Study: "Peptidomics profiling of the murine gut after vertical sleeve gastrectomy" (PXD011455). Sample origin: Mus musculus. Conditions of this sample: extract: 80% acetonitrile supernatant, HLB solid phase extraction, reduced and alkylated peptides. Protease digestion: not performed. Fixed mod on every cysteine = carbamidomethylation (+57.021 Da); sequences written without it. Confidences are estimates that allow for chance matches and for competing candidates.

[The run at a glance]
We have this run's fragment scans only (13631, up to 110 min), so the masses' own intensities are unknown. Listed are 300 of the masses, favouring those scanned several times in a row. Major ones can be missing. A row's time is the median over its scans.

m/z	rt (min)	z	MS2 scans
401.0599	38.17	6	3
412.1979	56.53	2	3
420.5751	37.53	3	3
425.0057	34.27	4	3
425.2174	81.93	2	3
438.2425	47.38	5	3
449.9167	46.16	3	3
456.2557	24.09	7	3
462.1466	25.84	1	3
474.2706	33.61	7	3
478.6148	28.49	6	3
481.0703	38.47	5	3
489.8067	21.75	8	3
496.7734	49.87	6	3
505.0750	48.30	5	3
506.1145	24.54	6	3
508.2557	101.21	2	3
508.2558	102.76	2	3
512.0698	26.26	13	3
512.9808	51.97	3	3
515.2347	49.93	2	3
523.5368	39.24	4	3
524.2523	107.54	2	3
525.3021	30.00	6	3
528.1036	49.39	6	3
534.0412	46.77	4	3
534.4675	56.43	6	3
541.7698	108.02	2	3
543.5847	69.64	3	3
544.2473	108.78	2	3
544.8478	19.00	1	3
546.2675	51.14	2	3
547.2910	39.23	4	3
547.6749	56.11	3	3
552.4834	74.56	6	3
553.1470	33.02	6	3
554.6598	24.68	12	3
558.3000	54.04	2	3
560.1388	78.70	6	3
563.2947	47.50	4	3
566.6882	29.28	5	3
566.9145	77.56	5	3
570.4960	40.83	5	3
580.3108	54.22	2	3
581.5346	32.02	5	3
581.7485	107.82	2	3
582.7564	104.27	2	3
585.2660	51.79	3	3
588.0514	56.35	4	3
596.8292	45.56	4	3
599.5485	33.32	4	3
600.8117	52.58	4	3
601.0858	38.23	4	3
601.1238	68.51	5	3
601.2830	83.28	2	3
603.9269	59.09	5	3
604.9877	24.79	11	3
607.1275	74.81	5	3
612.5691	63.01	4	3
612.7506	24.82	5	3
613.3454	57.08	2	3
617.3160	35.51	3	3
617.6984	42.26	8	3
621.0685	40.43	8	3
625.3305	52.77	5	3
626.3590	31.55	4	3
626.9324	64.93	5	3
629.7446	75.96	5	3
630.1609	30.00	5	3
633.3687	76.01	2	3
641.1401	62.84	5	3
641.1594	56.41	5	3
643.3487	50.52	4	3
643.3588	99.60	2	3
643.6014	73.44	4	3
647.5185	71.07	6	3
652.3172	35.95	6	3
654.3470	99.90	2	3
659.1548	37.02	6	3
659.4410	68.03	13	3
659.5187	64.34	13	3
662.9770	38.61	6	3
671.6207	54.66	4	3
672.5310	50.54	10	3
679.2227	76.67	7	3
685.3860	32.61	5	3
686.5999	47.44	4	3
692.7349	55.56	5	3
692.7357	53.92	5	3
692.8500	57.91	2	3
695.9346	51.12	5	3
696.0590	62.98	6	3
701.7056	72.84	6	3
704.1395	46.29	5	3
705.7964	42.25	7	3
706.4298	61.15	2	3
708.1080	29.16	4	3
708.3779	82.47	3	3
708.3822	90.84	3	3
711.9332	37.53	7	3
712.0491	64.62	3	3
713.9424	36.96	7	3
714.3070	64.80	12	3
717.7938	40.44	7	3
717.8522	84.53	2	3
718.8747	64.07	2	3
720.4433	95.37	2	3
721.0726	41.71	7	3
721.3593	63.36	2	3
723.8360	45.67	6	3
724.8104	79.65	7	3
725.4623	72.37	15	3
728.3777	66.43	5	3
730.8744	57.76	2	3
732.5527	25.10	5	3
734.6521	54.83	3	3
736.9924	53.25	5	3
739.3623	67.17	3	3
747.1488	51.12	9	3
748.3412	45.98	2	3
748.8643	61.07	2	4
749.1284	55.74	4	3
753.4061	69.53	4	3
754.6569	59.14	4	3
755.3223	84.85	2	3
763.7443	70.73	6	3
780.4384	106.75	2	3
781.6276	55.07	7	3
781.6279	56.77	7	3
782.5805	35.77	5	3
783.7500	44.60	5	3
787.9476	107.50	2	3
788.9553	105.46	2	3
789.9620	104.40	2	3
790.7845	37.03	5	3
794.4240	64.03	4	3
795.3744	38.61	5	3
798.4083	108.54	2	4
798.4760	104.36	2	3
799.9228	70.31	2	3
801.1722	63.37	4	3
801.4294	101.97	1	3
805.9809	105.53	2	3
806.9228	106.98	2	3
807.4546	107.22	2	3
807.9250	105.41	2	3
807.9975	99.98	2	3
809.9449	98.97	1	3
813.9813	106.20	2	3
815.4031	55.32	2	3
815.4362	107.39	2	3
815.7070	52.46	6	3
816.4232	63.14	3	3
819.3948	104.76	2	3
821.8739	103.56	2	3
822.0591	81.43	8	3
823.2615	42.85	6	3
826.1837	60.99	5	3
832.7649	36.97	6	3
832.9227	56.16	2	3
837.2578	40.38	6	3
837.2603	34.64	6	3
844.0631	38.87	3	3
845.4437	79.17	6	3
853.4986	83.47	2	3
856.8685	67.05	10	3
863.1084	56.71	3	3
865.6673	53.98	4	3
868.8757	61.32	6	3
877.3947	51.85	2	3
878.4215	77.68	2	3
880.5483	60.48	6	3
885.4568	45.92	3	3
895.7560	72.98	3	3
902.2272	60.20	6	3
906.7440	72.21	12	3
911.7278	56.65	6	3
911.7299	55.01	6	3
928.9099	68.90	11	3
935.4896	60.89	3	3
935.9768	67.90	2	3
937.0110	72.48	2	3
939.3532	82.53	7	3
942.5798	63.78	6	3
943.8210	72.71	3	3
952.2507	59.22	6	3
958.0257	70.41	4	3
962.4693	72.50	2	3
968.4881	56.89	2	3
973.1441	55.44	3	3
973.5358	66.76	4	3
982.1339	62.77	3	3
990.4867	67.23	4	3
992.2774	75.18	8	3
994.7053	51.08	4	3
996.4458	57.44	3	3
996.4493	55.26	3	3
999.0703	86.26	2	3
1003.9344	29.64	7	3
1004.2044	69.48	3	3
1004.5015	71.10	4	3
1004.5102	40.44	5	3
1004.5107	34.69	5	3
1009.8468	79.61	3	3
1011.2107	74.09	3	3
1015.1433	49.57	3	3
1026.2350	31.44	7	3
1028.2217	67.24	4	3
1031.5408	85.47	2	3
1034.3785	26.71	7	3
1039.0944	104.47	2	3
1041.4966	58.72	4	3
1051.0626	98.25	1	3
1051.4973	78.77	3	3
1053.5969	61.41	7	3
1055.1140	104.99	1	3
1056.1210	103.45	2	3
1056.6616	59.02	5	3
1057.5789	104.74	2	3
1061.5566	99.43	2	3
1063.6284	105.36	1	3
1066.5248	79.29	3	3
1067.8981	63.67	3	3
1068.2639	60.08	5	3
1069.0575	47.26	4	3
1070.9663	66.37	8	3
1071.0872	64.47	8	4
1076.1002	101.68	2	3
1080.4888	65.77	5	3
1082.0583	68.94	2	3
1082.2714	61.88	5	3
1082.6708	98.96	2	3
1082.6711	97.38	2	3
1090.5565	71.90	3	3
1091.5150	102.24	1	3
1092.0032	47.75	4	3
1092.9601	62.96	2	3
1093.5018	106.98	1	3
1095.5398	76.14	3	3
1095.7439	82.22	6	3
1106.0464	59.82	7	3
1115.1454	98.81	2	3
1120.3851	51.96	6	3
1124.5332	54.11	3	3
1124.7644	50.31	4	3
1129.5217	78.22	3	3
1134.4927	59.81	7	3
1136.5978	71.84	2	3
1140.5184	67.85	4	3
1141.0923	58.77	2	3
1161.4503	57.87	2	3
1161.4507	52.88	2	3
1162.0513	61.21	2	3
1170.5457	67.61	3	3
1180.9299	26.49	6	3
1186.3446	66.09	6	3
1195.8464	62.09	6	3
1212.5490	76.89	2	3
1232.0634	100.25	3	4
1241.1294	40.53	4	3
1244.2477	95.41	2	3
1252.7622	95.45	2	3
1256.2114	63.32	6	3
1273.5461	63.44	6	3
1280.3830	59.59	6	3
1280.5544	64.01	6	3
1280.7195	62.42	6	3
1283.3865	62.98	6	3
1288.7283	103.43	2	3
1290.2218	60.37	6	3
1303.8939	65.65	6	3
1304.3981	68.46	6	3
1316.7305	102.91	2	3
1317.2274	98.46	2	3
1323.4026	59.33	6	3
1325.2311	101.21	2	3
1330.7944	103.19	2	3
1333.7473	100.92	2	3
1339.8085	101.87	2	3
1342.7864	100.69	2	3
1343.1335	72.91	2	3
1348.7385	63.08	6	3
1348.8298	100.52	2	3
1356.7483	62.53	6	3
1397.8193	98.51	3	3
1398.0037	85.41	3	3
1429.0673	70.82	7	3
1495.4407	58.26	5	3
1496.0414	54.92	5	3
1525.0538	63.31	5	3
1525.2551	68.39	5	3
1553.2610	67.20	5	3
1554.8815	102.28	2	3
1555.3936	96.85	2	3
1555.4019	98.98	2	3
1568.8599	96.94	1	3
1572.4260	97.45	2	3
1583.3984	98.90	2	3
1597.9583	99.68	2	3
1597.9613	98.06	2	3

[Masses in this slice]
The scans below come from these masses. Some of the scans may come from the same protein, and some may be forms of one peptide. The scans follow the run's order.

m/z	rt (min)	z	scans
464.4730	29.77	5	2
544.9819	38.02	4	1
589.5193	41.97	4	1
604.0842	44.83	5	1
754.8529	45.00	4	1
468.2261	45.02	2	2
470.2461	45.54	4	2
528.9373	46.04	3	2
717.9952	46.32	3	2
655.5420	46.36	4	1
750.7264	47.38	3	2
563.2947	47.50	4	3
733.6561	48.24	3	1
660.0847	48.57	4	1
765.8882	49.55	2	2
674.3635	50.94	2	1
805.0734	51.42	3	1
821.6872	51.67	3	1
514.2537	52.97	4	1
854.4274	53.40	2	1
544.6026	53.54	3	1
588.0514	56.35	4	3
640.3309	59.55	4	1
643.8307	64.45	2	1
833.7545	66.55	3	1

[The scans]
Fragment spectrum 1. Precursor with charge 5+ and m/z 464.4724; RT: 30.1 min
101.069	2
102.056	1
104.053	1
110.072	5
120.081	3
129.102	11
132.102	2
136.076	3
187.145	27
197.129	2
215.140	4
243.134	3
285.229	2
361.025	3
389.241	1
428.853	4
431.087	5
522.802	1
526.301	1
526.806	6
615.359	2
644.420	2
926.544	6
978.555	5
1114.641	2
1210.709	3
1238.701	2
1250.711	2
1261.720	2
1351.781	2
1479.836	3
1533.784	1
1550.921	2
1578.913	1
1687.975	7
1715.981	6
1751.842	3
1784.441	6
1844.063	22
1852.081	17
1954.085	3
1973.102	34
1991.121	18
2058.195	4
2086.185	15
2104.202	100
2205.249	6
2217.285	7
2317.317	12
Matched peaks: y1+ = 132.10, y3+ = 389.24, y4+ = 526.30, y10+ = 1238.70, y11+ = 1351.78, y17+ = 2104.20, y18+ = 2217.29, b2+ = 215.14, b17+ = 2058.20, y2-H2O+ = 243.13, y17-H2O+ = 2086.19, b2-H2O+ = 197.13, a2+ = 187.15, immonium E = 102.06, immonium H = 110.07
Interpretation: TLPRKIEELKRSQNVHKEL
Match probability: 90%
Protein: Carboxylic ester hydrolase (Ces2g, E9PV38)

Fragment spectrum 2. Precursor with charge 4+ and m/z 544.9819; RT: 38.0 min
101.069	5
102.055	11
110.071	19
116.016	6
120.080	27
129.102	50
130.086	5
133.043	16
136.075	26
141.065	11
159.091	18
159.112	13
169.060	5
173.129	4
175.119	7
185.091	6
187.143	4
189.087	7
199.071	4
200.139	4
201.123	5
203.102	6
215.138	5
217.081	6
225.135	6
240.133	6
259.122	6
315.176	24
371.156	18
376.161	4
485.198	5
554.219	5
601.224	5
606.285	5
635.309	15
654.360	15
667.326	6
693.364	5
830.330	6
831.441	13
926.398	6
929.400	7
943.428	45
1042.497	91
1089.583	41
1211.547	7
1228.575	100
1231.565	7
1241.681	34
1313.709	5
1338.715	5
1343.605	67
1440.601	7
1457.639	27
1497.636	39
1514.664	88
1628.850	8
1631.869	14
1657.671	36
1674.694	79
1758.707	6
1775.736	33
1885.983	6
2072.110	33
Matched peaks: y1+ = 175.12, y4+ = 654.36, y6+ = 943.43, y7+ = 1042.50, y8+ = 1228.58, y9+ = 1343.61, y10+ = 1457.64, y11+ = 1514.66, y12+ = 1674.69, y13+ = 1775.74, y6-NH3+ = 926.40, y8-NH3+ = 1211.55, y8-NH3++ = 606.29, y11-NH3+ = 1497.64, y12-NH3+ = 1657.67, y13-NH3+ = 1758.71, b2-NH3+ = 169.06, b5-H2O+ = 485.20, internal-TT-H2O = 185.09, internal-DT-CO = 189.09, internal-DT-H2O = 199.07, internal-TT = 203.10, internal-DT = 217.08, immonium E = 102.06, immonium H = 110.07, immonium C(cam) = 133.04, immonium W = 159.09
Interpretation: NADTTCGNDWVCEHRWR
Match probability: 99%
Protein: Pancreatic alpha-amylase 2a5 (Amy2a5, P00688)

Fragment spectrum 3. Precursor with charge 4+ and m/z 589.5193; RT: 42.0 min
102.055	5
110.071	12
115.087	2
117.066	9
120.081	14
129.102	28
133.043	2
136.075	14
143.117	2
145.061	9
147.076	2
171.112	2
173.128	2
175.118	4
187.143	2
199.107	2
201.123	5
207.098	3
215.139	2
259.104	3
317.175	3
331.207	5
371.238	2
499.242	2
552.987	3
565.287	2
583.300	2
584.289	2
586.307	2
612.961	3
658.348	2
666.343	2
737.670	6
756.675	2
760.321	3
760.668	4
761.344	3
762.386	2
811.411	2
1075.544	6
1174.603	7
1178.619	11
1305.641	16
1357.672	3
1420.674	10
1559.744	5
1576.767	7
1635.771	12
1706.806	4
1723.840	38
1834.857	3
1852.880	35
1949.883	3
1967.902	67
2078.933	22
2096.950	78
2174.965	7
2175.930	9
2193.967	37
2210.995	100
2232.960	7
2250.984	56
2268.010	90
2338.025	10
Matched peaks: y1+ = 175.12, y3+ = 331.21, y9+ = 1075.54, y10+ = 1174.60, y11+ = 1305.64, y12+ = 1420.67, y13+ = 1576.77, y14+ = 1723.84, y15+ = 1852.88, y16+ = 1967.90, y17+ = 2096.95, y18+ = 2211.00, y18+++ = 737.67, y19+ = 2268.01, y19+++ = 756.68, b2+ = 145.06, b3+ = 259.10, y13-NH3+ = 1559.74, y14-NH3+ = 1706.81, y15-H2O+ = 1834.86, y16-H2O+ = 1949.88, y17-H2O+ = 2078.93, y18-NH3+ = 2193.97, y19-NH3+ = 2250.98, a2+ = 117.07, internal-VT-CO = 173.13, internal-VT = 201.12, immonium E = 102.06, immonium F = 120.08, immonium C(cam) = 133.04
Interpretation: SGNEDEFRDMVTRCNNVGVR
Match probability: 99%
Protein: Pancreatic alpha-amylase 2a5 (Amy2a5, P00688)

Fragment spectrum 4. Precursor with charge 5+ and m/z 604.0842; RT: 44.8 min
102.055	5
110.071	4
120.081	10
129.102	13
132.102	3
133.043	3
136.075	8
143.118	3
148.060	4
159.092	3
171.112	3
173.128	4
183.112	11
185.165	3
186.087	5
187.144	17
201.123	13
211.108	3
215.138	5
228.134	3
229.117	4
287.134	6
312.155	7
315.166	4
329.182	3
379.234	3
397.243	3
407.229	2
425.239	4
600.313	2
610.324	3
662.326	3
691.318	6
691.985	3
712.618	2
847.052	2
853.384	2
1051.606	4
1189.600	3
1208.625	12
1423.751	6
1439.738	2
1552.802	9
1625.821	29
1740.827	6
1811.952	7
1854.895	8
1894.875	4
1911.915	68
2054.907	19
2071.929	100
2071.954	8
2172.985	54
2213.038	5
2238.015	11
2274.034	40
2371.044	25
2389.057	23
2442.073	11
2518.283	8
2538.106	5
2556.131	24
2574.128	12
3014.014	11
Matched peaks: y7+ = 1051.61, y10+ = 1439.74, y11+ = 1625.82, y12+ = 1740.83, y13+ = 1854.90, y14+ = 1911.92, y15+ = 2071.95, y15+++ = 691.32, y16+ = 2172.99, y17+ = 2274.03, y18+ = 2389.06, y20+ = 2574.13, b2+ = 229.12, y9-NH3++ = 662.33, y14-NH3+ = 1894.88, y15-NH3+ = 2054.91, y18-H2O+ = 2371.04, y19-H2O+ = 2442.07, y20-H2O+ = 2556.13, b2-H2O+ = 211.11, b3-H2O+ = 312.16, b4-H2O+ = 425.24, b6-H2O+ = 610.32, a1+ = 102.06, a2+ = 201.12, internal-NA = 186.09, internal-TI-CO = 187.14, internal-TI = 215.14, internal-IN = 228.13, internal-TIN = 329.18, immonium H = 110.07, immonium C(cam) = 133.04, immonium W = 159.09
Interpretation: EVTINADTTCGNDWVCEHRWRQIR
Match probability: 99%
Protein: Pancreatic alpha-amylase 2a5 (Amy2a5, P00688)

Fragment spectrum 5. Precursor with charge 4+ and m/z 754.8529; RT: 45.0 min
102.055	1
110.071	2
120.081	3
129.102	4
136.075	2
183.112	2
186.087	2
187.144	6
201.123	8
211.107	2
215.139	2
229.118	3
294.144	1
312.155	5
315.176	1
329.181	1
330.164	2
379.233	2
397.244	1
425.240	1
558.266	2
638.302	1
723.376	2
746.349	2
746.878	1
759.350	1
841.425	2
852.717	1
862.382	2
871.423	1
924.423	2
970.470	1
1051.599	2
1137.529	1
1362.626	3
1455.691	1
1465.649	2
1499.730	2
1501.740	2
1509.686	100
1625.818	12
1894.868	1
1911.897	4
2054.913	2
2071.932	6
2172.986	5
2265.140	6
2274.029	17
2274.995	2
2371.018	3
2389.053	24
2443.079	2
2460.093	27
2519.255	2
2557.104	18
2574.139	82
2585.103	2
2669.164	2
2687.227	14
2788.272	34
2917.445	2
Same neutral mass as scan 4, in a different charge state and at about the same time. The peaks in common include that scan's y7+, y11+, y14+, y15+, y16+, y17+, y18+ and y20+.
Matched peaks: y7+ = 1051.60, y11+ = 1625.82, y14+ = 1911.90, y15+ = 2071.93, y16+ = 2172.99, y17+ = 2274.03, y17++ = 1137.53, y18+ = 2389.05, y19+ = 2460.09, y20+ = 2574.14, y21+ = 2687.23, y22+ = 2788.27, b2+ = 229.12, b3+ = 330.16, y14-NH3+ = 1894.87, y15-NH3+ = 2054.91, y19-NH3+ = 2443.08, y20-NH3+ = 2557.10, b2-H2O+ = 211.11, b3-H2O+ = 312.16, b4-H2O+ = 425.24, a1+ = 102.06, a2+ = 201.12, internal-NA = 186.09, internal-TI-CO = 187.14, internal-TI = 215.14, internal-TIN = 329.18, immonium H = 110.07
Interpretation: EVTINADTTCGNDWVCEHRWRQIR
Match probability: 90%
Protein: Pancreatic alpha-amylase 2a5 (Amy2a5, P00688)

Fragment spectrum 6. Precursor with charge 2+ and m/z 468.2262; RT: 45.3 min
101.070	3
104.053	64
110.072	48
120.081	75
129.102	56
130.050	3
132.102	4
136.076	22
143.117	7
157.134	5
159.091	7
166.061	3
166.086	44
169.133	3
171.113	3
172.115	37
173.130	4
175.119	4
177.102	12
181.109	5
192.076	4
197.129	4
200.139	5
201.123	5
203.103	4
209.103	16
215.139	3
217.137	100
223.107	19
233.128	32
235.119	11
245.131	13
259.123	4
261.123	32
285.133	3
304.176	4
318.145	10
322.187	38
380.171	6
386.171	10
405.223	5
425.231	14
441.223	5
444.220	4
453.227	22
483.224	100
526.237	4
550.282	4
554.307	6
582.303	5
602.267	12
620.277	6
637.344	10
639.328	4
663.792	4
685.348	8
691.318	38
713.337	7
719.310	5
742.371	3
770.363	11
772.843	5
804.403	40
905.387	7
Matched peaks: y1+ = 166.09, y2+ = 223.11, y3+ = 386.17, y4+ = 483.22, y5+ = 620.28, y6+ = 691.32, y7+ = 804.40, b2+ = 245.13, b4+ = 453.23, b5+ = 550.28, b6+ = 713.34, b7+ = 770.36, a2+ = 217.14, a4+ = 425.23, a6+ = 685.35, a7+ = 742.37, internal-AH-CO = 181.11, internal-AH = 209.10, internal-PY-CO = 233.13, internal-HP = 235.12, internal-PY = 261.12, internal-PYG = 318.15, internal-LAH = 322.19, immonium M = 104.05, immonium H = 110.07, immonium F = 120.08, immonium Y = 136.08
Interpretation: MLAHPYGF
Match probability: 98%
Protein: Pancreatic alpha-amylase 2a5 (Amy2a5, P00688) (or a close relative)

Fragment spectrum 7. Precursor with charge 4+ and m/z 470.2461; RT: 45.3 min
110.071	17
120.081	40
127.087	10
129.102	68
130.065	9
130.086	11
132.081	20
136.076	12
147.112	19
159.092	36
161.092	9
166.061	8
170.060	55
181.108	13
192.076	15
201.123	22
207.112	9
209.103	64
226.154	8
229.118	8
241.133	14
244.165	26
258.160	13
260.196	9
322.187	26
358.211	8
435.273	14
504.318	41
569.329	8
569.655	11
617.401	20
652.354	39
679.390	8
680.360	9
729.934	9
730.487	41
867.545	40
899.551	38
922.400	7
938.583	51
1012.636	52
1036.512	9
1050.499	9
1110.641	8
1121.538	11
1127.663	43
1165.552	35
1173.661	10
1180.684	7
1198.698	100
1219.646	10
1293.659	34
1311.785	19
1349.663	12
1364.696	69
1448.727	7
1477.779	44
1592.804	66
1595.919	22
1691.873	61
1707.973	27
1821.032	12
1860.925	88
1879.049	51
Matched peaks: y1+ = 147.11, y2+ = 244.17, y8+ = 1036.51, y10+ = 1293.66, y11+ = 1364.70, y12+ = 1477.78, y13+ = 1592.80, y14+ = 1691.87, y1-H2O+ = 129.10, y1-NH3+ = 130.09, y2-H2O+ = 226.15, a2+ = 258.16, immonium Y = 136.08, immonium W = 159.09
Interpretation: WVDIAKECERYLAPK
Match probability: 99%
Protein: Pancreatic alpha-amylase 2a5 (Amy2a5, P00688)

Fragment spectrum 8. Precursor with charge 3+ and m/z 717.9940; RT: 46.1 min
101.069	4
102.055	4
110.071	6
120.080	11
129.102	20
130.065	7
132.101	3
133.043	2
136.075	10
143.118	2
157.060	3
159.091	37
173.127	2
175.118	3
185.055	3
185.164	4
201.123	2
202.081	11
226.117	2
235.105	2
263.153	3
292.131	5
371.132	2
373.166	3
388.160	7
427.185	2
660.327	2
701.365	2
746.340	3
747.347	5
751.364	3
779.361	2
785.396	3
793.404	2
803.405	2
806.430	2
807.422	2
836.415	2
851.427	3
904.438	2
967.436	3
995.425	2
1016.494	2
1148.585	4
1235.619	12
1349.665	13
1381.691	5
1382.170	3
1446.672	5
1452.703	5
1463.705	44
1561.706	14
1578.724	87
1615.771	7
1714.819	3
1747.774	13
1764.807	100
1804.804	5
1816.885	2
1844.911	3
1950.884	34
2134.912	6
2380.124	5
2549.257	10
Matched peaks: y1+ = 175.12, y7+ = 807.42, y10+ = 1148.59, y11+ = 1235.62, y12+ = 1349.67, y13+ = 1463.71, y14+ = 1578.72, y15+ = 1764.81, y16+ = 1950.88, b2+ = 202.08, b3+ = 388.16, y13-NH3+ = 1446.67, y14-NH3+ = 1561.71, y15-NH3+ = 1747.77, y16-NH3++ = 967.44, b2-NH3+ = 185.06, b3-NH3+ = 371.13, internal-FS = 235.11, internal-WW = 373.17, immonium F = 120.08, immonium W = 159.09
Interpretation: SNWWDNNSNQVAFSRGNR
Match probability: 99%
Protein: Pancreatic alpha-amylase 2a5 (Amy2a5, P00688)

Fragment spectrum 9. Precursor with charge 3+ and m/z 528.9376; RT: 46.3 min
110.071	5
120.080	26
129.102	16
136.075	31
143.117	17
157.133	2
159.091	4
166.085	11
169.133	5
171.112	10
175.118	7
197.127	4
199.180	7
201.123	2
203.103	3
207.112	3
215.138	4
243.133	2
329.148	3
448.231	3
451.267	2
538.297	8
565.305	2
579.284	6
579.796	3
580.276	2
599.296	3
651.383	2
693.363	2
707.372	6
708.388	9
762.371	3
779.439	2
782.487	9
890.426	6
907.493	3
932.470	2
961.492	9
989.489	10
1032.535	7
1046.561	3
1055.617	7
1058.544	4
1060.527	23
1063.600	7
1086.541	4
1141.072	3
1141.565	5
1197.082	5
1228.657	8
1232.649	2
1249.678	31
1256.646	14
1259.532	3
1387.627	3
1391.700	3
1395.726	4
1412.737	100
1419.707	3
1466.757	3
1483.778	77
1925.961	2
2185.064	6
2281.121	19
Matched peaks: y1+ = 166.09, y2+ = 329.15, b2+ = 171.11, b8+ = 989.49, b9+ = 1060.53, b11+ = 1256.65, b12+ = 1419.71, y9-H2O+ = 1086.54, a2+ = 143.12, a8+ = 961.49, a9+ = 1032.54, a11+ = 1228.66, immonium H = 110.07, immonium F = 120.08, immonium Y = 136.08
Interpretation: VAYFQRSHAPVYF
Match probability: 90%
Protein: Carboxylic ester hydrolase (Ces2g, E9PV38)

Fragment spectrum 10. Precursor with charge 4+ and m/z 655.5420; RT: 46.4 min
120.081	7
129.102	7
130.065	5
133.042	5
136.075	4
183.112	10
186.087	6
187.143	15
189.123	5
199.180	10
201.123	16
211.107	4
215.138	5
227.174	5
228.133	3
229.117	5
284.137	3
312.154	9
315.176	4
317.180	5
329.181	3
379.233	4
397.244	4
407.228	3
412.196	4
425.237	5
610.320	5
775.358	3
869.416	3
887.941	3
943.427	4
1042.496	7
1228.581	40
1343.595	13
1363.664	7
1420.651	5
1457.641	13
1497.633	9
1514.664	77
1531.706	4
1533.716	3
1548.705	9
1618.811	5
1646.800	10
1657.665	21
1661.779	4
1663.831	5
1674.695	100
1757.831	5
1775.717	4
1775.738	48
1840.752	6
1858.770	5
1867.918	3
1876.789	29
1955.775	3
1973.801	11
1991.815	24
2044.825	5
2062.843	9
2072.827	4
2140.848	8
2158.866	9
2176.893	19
Compared with scan 5, this peptide measures about 397.24 Da lighter. Recurring here: scan 5's b2+. Shifted by that mass: that scan's y11+ to 1228.58 (y8+ here), y14+ to 1514.66 (y11+ here), y15+ to 1674.70 (y12+ here), y16+ to 1775.74 (y13+ here), y17+ to 1876.79 (y14+ here).
Matched peaks: y6+ = 943.43, y7+ = 1042.50, y8+ = 1228.58, y9+ = 1343.60, y10+ = 1457.64, y11+ = 1514.66, y12+ = 1674.70, y13+ = 1775.74, y14+ = 1876.79, y15+ = 1991.82, y16+ = 2062.84, y17+ = 2176.89, b2+ = 229.12, y11-NH3+ = 1497.63, y12-NH3+ = 1657.67, y14-H2O+ = 1858.77, y15-H2O+ = 1973.80, y16-H2O+ = 2044.83, y17-H2O+ = 2158.87, b2-H2O+ = 211.11, b3-H2O+ = 312.15, b4-H2O+ = 425.24, b6-H2O+ = 610.32, a2+ = 201.12, internal-NA = 186.09, internal-TI-CO = 187.14, internal-TI = 215.14, internal-IN = 228.13, internal-TIN = 329.18, immonium C(cam) = 133.04
Interpretation: EVTINADTTCGNDWVCEHRWR
Match probability: 99%
Protein: Pancreatic alpha-amylase 2a5 (Amy2a5, P00688)

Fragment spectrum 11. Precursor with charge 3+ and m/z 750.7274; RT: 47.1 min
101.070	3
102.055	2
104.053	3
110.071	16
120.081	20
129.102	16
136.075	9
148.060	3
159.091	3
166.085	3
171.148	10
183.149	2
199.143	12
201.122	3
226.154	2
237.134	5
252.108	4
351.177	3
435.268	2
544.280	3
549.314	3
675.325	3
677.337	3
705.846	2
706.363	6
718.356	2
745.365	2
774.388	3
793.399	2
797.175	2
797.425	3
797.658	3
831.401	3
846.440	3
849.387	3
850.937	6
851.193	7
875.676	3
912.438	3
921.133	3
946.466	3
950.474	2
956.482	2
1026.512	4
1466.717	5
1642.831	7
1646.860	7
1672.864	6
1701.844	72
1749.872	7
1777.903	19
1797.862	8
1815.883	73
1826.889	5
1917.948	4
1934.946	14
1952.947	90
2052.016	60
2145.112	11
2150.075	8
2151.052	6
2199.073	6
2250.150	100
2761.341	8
Matched peaks: y13+ = 1701.84, y14+ = 1815.88, y15+ = 1952.95, y16+ = 2052.02, y16++ = 1026.51, b2+ = 199.14, b4+ = 435.27, b5+ = 549.31, b17+ = 2145.11, y2-H2O+ = 201.12, y14-H2O+ = 1797.86, b15-NH3+ = 1917.95, a2+ = 171.15, prec+ = 2250.15, internal-VH = 237.13, internal-HN = 252.11, internal-VHN = 351.18, immonium Q = 101.07, immonium E = 102.06, immonium H = 110.07, immonium Y = 136.08, immonium W = 159.09
Interpretation: VVVHNPSRPWWERYQPIS
Match probability: 90%
Protein: Pancreatic alpha-amylase 2a5 (Amy2a5, P00688)

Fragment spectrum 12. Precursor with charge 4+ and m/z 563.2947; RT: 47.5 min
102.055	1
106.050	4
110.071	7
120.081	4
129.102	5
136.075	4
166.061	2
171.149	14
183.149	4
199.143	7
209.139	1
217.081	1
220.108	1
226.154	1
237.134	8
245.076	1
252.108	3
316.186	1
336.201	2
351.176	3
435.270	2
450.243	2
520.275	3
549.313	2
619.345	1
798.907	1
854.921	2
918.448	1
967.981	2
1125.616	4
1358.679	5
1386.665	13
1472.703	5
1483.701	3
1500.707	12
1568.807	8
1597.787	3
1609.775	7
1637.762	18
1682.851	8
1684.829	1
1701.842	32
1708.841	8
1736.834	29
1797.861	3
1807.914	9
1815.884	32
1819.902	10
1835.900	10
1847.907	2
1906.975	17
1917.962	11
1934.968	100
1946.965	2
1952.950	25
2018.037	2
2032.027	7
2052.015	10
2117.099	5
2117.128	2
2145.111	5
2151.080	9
The same neutral mass as scan 11, at another charge and at about the same time. The peaks in common include scan 11's b2+, b4+, b5+, b17+, y13+, y14+, y15+ and y16+.
Matched peaks: y1+ = 106.05, y3+ = 316.19, y13+ = 1701.84, y14+ = 1815.88, y15+ = 1952.95, y16+ = 2052.02, y17+ = 2151.08, b2+ = 199.14, b4+ = 435.27, b5+ = 549.31, b15+ = 1934.97, b15++ = 967.98, b16+ = 2032.03, b17+ = 2145.11, y13-NH3+ = 1684.83, y14-H2O+ = 1797.86, b15-NH3+ = 1917.96, a2+ = 171.15, a15+ = 1906.98, internal-VH-CO = 209.14, internal-VH = 237.13, internal-HN = 252.11, internal-VVH = 336.20, internal-VHN = 351.18, internal-VVHN = 450.24, immonium E = 102.06, immonium H = 110.07, immonium Y = 136.08
Interpretation: VVVHNPSRPWWERYQPIS
Match probability: 90%
Protein: Pancreatic alpha-amylase 2a5 (Amy2a5, P00688)

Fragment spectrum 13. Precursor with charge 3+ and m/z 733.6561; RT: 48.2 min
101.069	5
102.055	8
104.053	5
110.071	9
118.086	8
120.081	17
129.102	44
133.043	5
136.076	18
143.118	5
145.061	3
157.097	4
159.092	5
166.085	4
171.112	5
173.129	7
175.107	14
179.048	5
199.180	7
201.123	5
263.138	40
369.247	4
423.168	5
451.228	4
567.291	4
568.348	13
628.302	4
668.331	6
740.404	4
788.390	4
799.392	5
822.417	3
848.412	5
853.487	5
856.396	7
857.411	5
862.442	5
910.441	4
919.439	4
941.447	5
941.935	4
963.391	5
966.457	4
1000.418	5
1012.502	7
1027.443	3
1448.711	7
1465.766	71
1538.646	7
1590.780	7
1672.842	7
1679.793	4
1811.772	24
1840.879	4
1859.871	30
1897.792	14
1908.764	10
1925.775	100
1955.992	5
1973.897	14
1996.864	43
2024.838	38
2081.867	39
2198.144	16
Relative to scan 3, this peptide measures about 156.10 Da lighter. The peaks in common include that scan's b2+. Moved by the same mass: scan 3's y3+ to 175.11 (y2+ here), y9+ to 919.44 (y8+ here).
Matched peaks: y1+ = 118.09, y2+ = 175.11, y8+ = 919.44, b2+ = 145.06, b16+ = 1925.78, b16++ = 963.39, b17+ = 2024.84, b18+ = 2081.87, y2-H2O+ = 157.10, b16-NH3+ = 1908.76, a16+ = 1897.79, a17+ = 1996.86, immonium E = 102.06, immonium M = 104.05, immonium F = 120.08, immonium C(cam) = 133.04
Interpretation: SGNEDEFRDMVTRCNNVGV
Match probability: 90%
Protein: Pancreatic alpha-amylase 2a5 (Amy2a5, P00688)

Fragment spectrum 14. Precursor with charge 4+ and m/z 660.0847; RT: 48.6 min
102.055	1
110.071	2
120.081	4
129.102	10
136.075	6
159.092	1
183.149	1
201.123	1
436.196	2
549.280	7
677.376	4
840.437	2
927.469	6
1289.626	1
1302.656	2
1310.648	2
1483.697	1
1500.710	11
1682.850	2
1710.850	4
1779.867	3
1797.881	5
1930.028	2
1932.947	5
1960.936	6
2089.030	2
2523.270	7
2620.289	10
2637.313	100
Matched peaks: y3+ = 436.20, y4+ = 549.28, y5+ = 677.38, y6+ = 840.44, y7+ = 927.47, y19+ = 2523.27, b11+ = 1500.71, b13+ = 1710.85, b14+ = 1797.88, b15+ = 1960.94, b16+ = 2089.03, b11-NH3+ = 1483.70, b14-H2O+ = 1779.87, a13+ = 1682.85, a15+ = 1932.95, prec+ = 2637.31, immonium E = 102.06, immonium Y = 136.08, immonium W = 159.09
Interpretation: NPSRPWWERYQPISYKICTR
Match probability: 90%
Protein: Pancreatic alpha-amylase 2a5 (Amy2a5, P00688)

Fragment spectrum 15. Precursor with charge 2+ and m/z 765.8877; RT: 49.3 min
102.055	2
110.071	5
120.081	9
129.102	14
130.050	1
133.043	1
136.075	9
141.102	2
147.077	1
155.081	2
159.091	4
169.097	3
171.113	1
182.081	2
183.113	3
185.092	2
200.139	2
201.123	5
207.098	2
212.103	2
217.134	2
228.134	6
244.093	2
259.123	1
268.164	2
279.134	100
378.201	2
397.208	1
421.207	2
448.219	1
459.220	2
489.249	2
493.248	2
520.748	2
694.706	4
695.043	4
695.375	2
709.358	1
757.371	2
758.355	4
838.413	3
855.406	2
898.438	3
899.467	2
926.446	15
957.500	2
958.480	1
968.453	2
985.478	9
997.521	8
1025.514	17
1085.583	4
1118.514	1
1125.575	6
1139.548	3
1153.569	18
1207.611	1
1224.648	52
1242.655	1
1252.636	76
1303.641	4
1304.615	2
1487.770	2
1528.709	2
Matched peaks: y1+ = 182.08, y2+ = 279.13, y3+ = 378.20, y11+ = 1303.64, y12++ = 709.36, b2+ = 228.13, b7+ = 838.41, b8+ = 985.48, b8++ = 493.25, b10+ = 1153.57, b11+ = 1252.64, b8-NH3+ = 968.45, a2+ = 200.14, a10+ = 1125.58, a11+ = 1224.65, prec-NH3++ = 757.37, internal-PA-CO = 141.10, internal-PA = 169.10, internal-AV = 171.11, internal-NP = 212.10, internal-PAV = 268.16, internal-PNNREF = 758.36, immonium E = 102.06, immonium F = 120.08, immonium Y = 136.08
Interpretation: LNPNNREFPAVPY
Match probability: 99%
Protein: Pancreatic alpha-amylase 2a5 (Amy2a5, P00688)

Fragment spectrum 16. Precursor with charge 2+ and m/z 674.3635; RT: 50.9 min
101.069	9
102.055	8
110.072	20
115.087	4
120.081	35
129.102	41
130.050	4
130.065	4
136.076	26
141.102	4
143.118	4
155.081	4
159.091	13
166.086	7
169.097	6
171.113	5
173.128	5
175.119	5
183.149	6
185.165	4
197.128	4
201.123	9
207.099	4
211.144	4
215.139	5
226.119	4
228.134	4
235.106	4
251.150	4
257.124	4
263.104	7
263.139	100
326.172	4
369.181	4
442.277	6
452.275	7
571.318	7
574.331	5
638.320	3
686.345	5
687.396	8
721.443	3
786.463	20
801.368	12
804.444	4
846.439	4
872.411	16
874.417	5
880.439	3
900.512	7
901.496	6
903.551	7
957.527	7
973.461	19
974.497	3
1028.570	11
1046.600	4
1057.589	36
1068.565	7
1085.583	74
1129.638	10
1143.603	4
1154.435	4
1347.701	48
Matched peaks: y1+ = 166.09, y2+ = 263.14, b2+ = 171.11, b6+ = 687.40, b7+ = 786.46, b8+ = 900.51, b9+ = 957.53, b10+ = 1085.58, b10-NH3+ = 1068.57, a2+ = 143.12, a10+ = 1057.59, immonium Q = 101.07, immonium F = 120.08
Interpretation: VAFRNVVNGQPF
Match probability: 99%
Protein: Pancreatic alpha-amylase 2a5 (Amy2a5, P00688) (or a close relative)

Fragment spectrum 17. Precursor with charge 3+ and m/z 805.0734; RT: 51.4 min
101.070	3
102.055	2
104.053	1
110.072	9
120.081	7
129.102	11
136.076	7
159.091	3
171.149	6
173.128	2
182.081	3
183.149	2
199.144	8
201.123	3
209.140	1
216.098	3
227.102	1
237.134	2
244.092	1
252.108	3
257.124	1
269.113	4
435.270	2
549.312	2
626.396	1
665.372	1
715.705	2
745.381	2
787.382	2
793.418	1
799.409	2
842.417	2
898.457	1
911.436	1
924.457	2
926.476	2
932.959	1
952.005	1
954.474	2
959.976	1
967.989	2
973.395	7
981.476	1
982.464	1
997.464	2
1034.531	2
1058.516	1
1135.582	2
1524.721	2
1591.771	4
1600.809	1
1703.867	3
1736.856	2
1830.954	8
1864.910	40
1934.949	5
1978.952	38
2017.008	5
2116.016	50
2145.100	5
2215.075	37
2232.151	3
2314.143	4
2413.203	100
Compared with scan 11, this peptide measures about 163.04 Da heavier. Shared peaks include that scan's b2+, b4+, b5+ and b17+. Moved by the same mass: that scan's y13+ to 1864.91 (y14+ here), y14+ to 1978.95 (y15+ here), y15+ to 2116.02 (y16+ here), y16+ to 2215.08 (y17+ here).
Matched peaks: y1+ = 182.08, y2+ = 269.11, y7+ = 926.48, y11+ = 1524.72, y14+ = 1864.91, y14++ = 932.96, y15+ = 1978.95, y16+ = 2116.02, y16++ = 1058.52, y17+ = 2215.08, y18+ = 2314.14, b2+ = 199.14, b4+ = 435.27, b5+ = 549.31, b15++ = 967.99, b17+ = 2145.10, b18+ = 2232.15, y15-NH3++ = 981.48, a2+ = 171.15, prec-NH3+++ = 799.41, prec+ = 2413.20, internal-IS-CO = 173.13, internal-IS = 201.12, internal-VH-CO = 209.14, internal-VH = 237.13, internal-HN = 252.11, immonium Q = 101.07, immonium E = 102.06, immonium H = 110.07, immonium Y = 136.08, immonium W = 159.09
Interpretation: VVVHNPSRPWWERYQPISY
Match probability: 90%
Protein: Pancreatic alpha-amylase 2a5 (Amy2a5, P00688)

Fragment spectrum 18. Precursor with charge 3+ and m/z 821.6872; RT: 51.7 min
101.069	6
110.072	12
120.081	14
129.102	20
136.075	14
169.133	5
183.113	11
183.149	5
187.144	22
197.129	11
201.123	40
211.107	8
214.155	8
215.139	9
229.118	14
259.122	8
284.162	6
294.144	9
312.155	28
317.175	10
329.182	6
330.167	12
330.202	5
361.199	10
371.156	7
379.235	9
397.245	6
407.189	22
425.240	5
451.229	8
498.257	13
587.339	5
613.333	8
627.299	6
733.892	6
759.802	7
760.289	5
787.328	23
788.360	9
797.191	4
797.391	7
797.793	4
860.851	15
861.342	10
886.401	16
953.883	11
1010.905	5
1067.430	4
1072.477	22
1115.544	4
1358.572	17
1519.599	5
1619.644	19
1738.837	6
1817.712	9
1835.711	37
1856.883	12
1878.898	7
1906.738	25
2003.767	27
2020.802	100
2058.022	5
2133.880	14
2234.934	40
Against scan 10, this peptide measures about 156.10 Da lighter. Shared peaks include scan 10's b2+. Moved by the same mass: that scan's y6+ to 787.33 (y5+ here), y7+ to 886.40 (y6+ here), y8+ to 1072.48 (y7+ here), y11+ to 1358.57 (y10+ here), y13+ to 1619.64 (y12+ here).
Matched peaks: y2+ = 361.20, y3+ = 498.26, y4+ = 627.30, y5+ = 787.33, y6+ = 886.40, y7+ = 1072.48, y10+ = 1358.57, y11++ = 759.80, y12+ = 1619.64, y13++ = 860.85, y14+ = 1835.71, y15++ = 953.88, y16+ = 2020.80, y16++ = 1010.91, y17+ = 2133.88, y18+ = 2234.93, b2+ = 229.12, b3+ = 330.17, y14-H2O+ = 1817.71, y16-NH3+ = 2003.77, b2-H2O+ = 211.11, b3-H2O+ = 312.16, b4-H2O+ = 425.24, a2+ = 201.12, internal-TI-CO = 187.14, internal-TI-H2O = 197.13, internal-TI = 215.14, internal-TIN = 329.18, immonium H = 110.07
Interpretation: EVTINADTTCGNDWVCEHRW
Match probability: 99%
Protein: Pancreatic alpha-amylase 2a5 (Amy2a5, P00688)

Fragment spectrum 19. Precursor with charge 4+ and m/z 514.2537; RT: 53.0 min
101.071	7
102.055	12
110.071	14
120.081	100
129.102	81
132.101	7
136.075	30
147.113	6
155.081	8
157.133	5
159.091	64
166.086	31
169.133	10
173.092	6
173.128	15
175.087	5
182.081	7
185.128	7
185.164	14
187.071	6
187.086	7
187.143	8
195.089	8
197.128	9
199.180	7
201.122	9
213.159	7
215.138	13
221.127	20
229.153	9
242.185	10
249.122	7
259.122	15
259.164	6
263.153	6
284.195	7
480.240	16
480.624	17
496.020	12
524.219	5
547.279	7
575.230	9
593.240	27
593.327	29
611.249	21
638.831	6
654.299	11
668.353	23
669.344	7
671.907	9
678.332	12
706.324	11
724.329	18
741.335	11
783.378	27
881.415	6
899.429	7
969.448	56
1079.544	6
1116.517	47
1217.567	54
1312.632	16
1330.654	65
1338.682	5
Matched peaks: y1+ = 147.11, y5+ = 668.35, y6+ = 783.38, y7+ = 969.45, y8+ = 1116.52, y9+ = 1217.57, y10+ = 1330.65, b2+ = 195.09, b7+ = 524.22, b8+ = 611.25, b9+ = 724.33, y1-H2O+ = 129.10, y10-H2O+ = 1312.63, b8-H2O+ = 593.24, b9-H2O+ = 706.32, internal-SI-CO = 173.13, internal-DA = 187.07, internal-LT-CO = 187.14, internal-LT-H2O = 197.13, internal-SI = 201.12, internal-LT = 215.14, internal-TF-CO = 221.13, internal-TF = 249.12, immonium H = 110.07, immonium F = 120.08, immonium Y = 136.08, immonium W = 159.09
Interpretation: GHGAGGSSILTFWDARMYK
Match probability: 99%
Protein: Pancreatic alpha-amylase 2a5 (Amy2a5, P00688)

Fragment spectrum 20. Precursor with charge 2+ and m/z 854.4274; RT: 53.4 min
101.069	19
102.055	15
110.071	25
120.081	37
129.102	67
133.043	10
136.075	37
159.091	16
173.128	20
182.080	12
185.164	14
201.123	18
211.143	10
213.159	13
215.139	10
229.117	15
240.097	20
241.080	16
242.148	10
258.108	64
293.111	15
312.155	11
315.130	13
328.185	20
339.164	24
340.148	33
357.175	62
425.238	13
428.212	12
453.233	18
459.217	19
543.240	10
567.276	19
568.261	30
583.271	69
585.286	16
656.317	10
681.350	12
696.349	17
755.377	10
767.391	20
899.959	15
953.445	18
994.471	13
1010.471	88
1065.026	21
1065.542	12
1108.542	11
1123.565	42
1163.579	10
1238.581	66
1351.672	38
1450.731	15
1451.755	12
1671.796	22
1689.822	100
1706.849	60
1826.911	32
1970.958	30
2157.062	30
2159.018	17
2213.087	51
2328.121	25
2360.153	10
Matched peaks: y1+ = 182.08, y5+ = 583.27, y6+ = 696.35, y7+ = 767.39, y9+ = 953.45, y10+ = 1010.47, y11+ = 1123.57, y12+ = 1238.58, y13+ = 1351.67, y14+ = 1450.73, b2+ = 258.11, b3+ = 357.18, b5+ = 585.29, y2-H2O+ = 293.11, b2-H2O+ = 240.10, b2-NH3+ = 241.08, b3-H2O+ = 339.16, b3-NH3+ = 340.15, b4-NH3+ = 453.23, b5-H2O+ = 567.28, b5-NH3+ = 568.26, b6-NH3+ = 681.35, b10-H2O+ = 994.47, b11-NH3+ = 1108.54, b15-NH3++ = 755.38, a1+ = 101.07, internal-VI-CO = 185.16, internal-EV-CO = 201.12, internal-VI = 213.16, internal-EV = 229.12, internal-GGEA = 315.13, internal-VID = 328.19, immonium E = 102.06, immonium Y = 136.08
Interpretation: QEVIDLGGEAIKGSEY
Match probability: 99%
Protein: Pancreatic alpha-amylase 2a5 (Amy2a5, P00688)

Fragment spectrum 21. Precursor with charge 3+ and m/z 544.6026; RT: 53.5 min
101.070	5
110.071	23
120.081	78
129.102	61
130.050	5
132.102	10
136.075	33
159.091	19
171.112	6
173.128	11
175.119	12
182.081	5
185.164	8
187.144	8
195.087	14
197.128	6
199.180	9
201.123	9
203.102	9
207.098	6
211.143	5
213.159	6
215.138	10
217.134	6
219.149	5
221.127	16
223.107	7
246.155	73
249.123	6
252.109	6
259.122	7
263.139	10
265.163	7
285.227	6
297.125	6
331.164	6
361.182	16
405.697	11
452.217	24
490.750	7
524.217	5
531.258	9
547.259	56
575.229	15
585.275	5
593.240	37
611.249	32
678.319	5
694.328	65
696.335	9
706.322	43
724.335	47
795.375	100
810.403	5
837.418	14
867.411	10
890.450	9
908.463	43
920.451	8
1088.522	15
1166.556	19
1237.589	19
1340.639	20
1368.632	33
Relative to scan 19, this peptide measures about 422.20 Da lighter. Shared peaks include that scan's b2+, b7+, b8+ and b9+. Shifted by that mass: that scan's y5+ to 246.16 (y2+ here), y6+ to 361.18 (y3+ here), y7+ to 547.26 (y4+ here), y8+ to 694.33 (y5+ here), y9+ to 795.38 (y6+ here).
Matched peaks: y1+ = 175.12, y2+ = 246.16, y3+ = 361.18, y4+ = 547.26, y5+ = 694.33, y6+ = 795.38, y7+ = 908.46, b2+ = 195.09, b3+ = 252.11, b7+ = 524.22, b8+ = 611.25, b9+ = 724.34, b10+ = 837.42, y7-H2O+ = 890.45, b8-H2O+ = 593.24, b8-H2O++ = 297.13, b9-H2O+ = 706.32, b11-H2O+ = 920.45, b14-H2O+ = 1368.63, a9+ = 696.34, internal-SI-CO = 173.13, internal-LT-CO = 187.14, internal-LT-H2O = 197.13, internal-SI = 201.12, internal-LT = 215.14, internal-TF-CO = 221.13, internal-TF = 249.12, immonium H = 110.07, immonium F = 120.08, immonium W = 159.09
Interpretation: GHGAGGSSILTFWDAR
Match probability: 99%
Protein: Pancreatic alpha-amylase 2a5 (Amy2a5, P00688)

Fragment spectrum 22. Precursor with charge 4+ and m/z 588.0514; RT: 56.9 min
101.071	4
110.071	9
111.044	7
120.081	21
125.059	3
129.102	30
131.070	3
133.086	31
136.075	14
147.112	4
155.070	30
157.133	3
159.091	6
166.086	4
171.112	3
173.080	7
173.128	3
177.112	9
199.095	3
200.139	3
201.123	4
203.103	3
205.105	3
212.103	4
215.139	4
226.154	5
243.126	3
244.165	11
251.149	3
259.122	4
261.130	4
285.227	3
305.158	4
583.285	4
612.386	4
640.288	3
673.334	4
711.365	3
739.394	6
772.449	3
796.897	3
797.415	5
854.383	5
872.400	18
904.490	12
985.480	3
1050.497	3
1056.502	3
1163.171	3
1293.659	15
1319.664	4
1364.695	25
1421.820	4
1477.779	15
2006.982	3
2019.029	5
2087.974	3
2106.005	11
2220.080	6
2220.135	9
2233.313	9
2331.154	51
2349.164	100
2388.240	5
Against scan 7, this peptide measures about 471.22 Da heavier. The peaks in common include scan 7's y1+, y2+, y10+, y11+ and y12+.
Matched peaks: y1+ = 147.11, y2+ = 244.17, y9++ = 583.29, y10+ = 1293.66, y11+ = 1364.70, y12+ = 1477.78, y12++ = 739.39, y17+ = 2220.14, b6+ = 872.40, b7+ = 985.48, b16+ = 2106.01, y1-H2O+ = 129.10, y2-H2O+ = 226.15, prec+ = 2349.16, immonium Y = 136.08, immonium W = 159.09
Interpretation: EWRWVDIAKECERYLAPK
Match probability: 90%
Protein: Pancreatic alpha-amylase 2a5 (Amy2a5, P00688)

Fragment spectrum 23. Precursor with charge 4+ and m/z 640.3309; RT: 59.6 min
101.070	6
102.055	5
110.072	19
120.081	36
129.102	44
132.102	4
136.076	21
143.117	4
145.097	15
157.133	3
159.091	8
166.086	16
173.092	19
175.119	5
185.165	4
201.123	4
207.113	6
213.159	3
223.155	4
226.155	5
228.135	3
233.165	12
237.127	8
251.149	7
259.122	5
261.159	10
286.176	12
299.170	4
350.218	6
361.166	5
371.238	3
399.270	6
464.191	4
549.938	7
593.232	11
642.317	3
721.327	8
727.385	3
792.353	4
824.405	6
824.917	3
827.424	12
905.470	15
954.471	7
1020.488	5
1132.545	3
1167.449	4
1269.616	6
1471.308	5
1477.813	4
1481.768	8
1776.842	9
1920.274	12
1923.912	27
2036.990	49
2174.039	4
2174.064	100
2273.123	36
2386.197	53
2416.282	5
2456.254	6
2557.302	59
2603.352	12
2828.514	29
Matched peaks: y1+ = 175.12, y3+ = 464.19, y4+ = 593.23, y5+ = 721.33, y5++ = 361.17, y12++ = 824.41, y12+++ = 549.94, y13+ = 1776.84, y14+ = 1923.91, y15+ = 2036.99, y16+ = 2174.06, y17+ = 2273.12, y18+ = 2386.20, b2+ = 173.09, b3+ = 286.18, b13++ = 827.42, a2+ = 145.10, internal-IV-CO = 185.17, internal-IV = 213.16, internal-HL-CO = 223.16, internal-LF-CO = 233.17, internal-HL = 251.15, internal-LF = 261.16, internal-IVH = 350.22, immonium E = 102.06, immonium H = 110.07, immonium F = 120.08, immonium W = 159.09
Interpretation: TAIVHLFEWRWVDIAKECER
Match probability: 99%
Protein: Pancreatic alpha-amylase 2a5 (Amy2a5, P00688) (or a close relative)

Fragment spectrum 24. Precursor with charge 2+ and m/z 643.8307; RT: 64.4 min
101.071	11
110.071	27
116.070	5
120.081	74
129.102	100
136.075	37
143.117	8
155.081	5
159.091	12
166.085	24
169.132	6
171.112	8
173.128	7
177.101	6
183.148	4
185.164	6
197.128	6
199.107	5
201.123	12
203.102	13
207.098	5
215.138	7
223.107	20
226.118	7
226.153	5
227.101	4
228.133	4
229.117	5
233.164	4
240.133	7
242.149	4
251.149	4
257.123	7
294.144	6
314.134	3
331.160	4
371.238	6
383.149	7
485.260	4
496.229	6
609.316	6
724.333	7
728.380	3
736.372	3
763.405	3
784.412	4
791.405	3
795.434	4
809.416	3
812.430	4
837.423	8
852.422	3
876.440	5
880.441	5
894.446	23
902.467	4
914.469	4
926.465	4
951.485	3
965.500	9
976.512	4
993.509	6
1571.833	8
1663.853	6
Matched peaks: y1+ = 166.09, y2+ = 223.11, y3+ = 294.14, b3+ = 383.15, b4+ = 496.23, b5+ = 609.32, b6+ = 724.33, b7+ = 837.42, b8+ = 894.45, b9+ = 993.51, b8-H2O+ = 876.44, internal-GVA = 228.13, immonium H = 110.07, immonium F = 120.08
Interpretation: MNHLIDIGVAGF
Match probability: 99%
Protein: Pancreatic alpha-amylase 2a5 (Amy2a5, P00688) (or a close relative)

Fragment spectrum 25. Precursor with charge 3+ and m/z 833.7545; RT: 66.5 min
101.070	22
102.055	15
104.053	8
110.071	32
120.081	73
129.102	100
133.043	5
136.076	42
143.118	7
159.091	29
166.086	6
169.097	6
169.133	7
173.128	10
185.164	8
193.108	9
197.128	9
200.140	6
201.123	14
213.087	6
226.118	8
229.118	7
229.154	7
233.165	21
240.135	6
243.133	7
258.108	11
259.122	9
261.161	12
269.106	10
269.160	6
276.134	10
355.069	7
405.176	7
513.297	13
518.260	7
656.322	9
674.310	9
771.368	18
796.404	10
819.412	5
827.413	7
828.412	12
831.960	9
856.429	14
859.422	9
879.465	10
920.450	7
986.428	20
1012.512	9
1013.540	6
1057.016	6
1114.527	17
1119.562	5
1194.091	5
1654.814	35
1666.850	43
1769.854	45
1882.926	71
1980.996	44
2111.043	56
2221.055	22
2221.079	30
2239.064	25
Matched peaks: y9+ = 986.43, y10+ = 1114.53, y15++ = 771.37, y16+ = 1654.81, y17+ = 1769.85, y18+ = 1882.93, y20+ = 2111.04, y21+ = 2239.06, b2+ = 261.16, b4+ = 518.26, y16-NH3++ = 819.41, y21-H2O+ = 2221.08, b7-NH3+ = 828.41, a2+ = 233.17, internal-EV-CO = 201.12, internal-EV = 229.12, internal-QE = 258.11, internal-FQ = 276.13, internal-FQE = 405.18, immonium Q = 101.07, immonium E = 102.06, immonium F = 120.08, immonium Y = 136.08
Interpretation: IFQEVIDLGGEAIKGSEYFGNGR
Match probability: 90%
Protein: Pancreatic alpha-amylase 2a5 (Amy2a5, P00688)

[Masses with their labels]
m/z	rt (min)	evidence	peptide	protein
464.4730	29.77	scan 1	TLPRKIEELKRSQNVHKEL	Ces2g
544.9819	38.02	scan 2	NADTTCGNDWVCEHRWR	Amy2a5
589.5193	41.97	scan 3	SGNEDEFRDMVTRCNNVGVR	Amy2a5
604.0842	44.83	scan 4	EVTINADTTCGNDWVCEHRWRQIR	Amy2a5
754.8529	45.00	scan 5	EVTINADTTCGNDWVCEHRWRQIR	Amy2a5
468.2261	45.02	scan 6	MLAHPYGF	Amy2a5 (or a close relative)
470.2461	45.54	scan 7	WVDIAKECERYLAPK	Amy2a5
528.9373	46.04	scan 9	VAYFQRSHAPVYF	Ces2g
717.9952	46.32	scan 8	SNWWDNNSNQVAFSRGNR	Amy2a5
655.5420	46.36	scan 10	EVTINADTTCGNDWVCEHRWR	Amy2a5
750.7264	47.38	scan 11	VVVHNPSRPWWERYQPIS	Amy2a5
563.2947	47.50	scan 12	VVVHNPSRPWWERYQPIS	Amy2a5
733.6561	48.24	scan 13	SGNEDEFRDMVTRCNNVGV	Amy2a5
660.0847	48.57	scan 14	NPSRPWWERYQPISYKICTR	Amy2a5
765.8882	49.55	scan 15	LNPNNREFPAVPY	Amy2a5
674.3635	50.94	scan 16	VAFRNVVNGQPF	Amy2a5 (or a close relative)
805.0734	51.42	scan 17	VVVHNPSRPWWERYQPISY	Amy2a5
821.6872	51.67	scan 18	EVTINADTTCGNDWVCEHRW	Amy2a5
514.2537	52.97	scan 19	GHGAGGSSILTFWDARMYK	Amy2a5
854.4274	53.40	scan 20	QEVIDLGGEAIKGSEY	Amy2a5
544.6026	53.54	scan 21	GHGAGGSSILTFWDAR	Amy2a5
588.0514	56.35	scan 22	EWRWVDIAKECERYLAPK	Amy2a5
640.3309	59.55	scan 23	TAIVHLFEWRWVDIAKECER	Amy2a5 (or a close relative)
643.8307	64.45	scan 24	MNHLIDIGVAGF	Amy2a5 (or a close relative)
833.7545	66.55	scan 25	IFQEVIDLGGEAIKGSEYFGNGR	Amy2a5

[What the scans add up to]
- Scans 1 and 9: 2 peptides of Carboxylic ester hydrolase (Ces2g, E9PV38). These scans cover residues 424-436 and 542-560 of its 560 residues.
- Scans 2, 3, 4, 5, 6, 7, 8, 10, 11, 12, 13, 14, 15, 16, 17, 18, 19, 20, 21, 22, 23, 24 and 25: 21 peptides of Pancreatic alpha-amylase 2a5 (Amy2a5, P00688). These scans cover residues 26-50, 64-107, 134-146, 195-206, 242-264, 316-334, 340-347, 381-404 and 407-436 of its 508 residues. 4 of the peptides could also come from a close relative.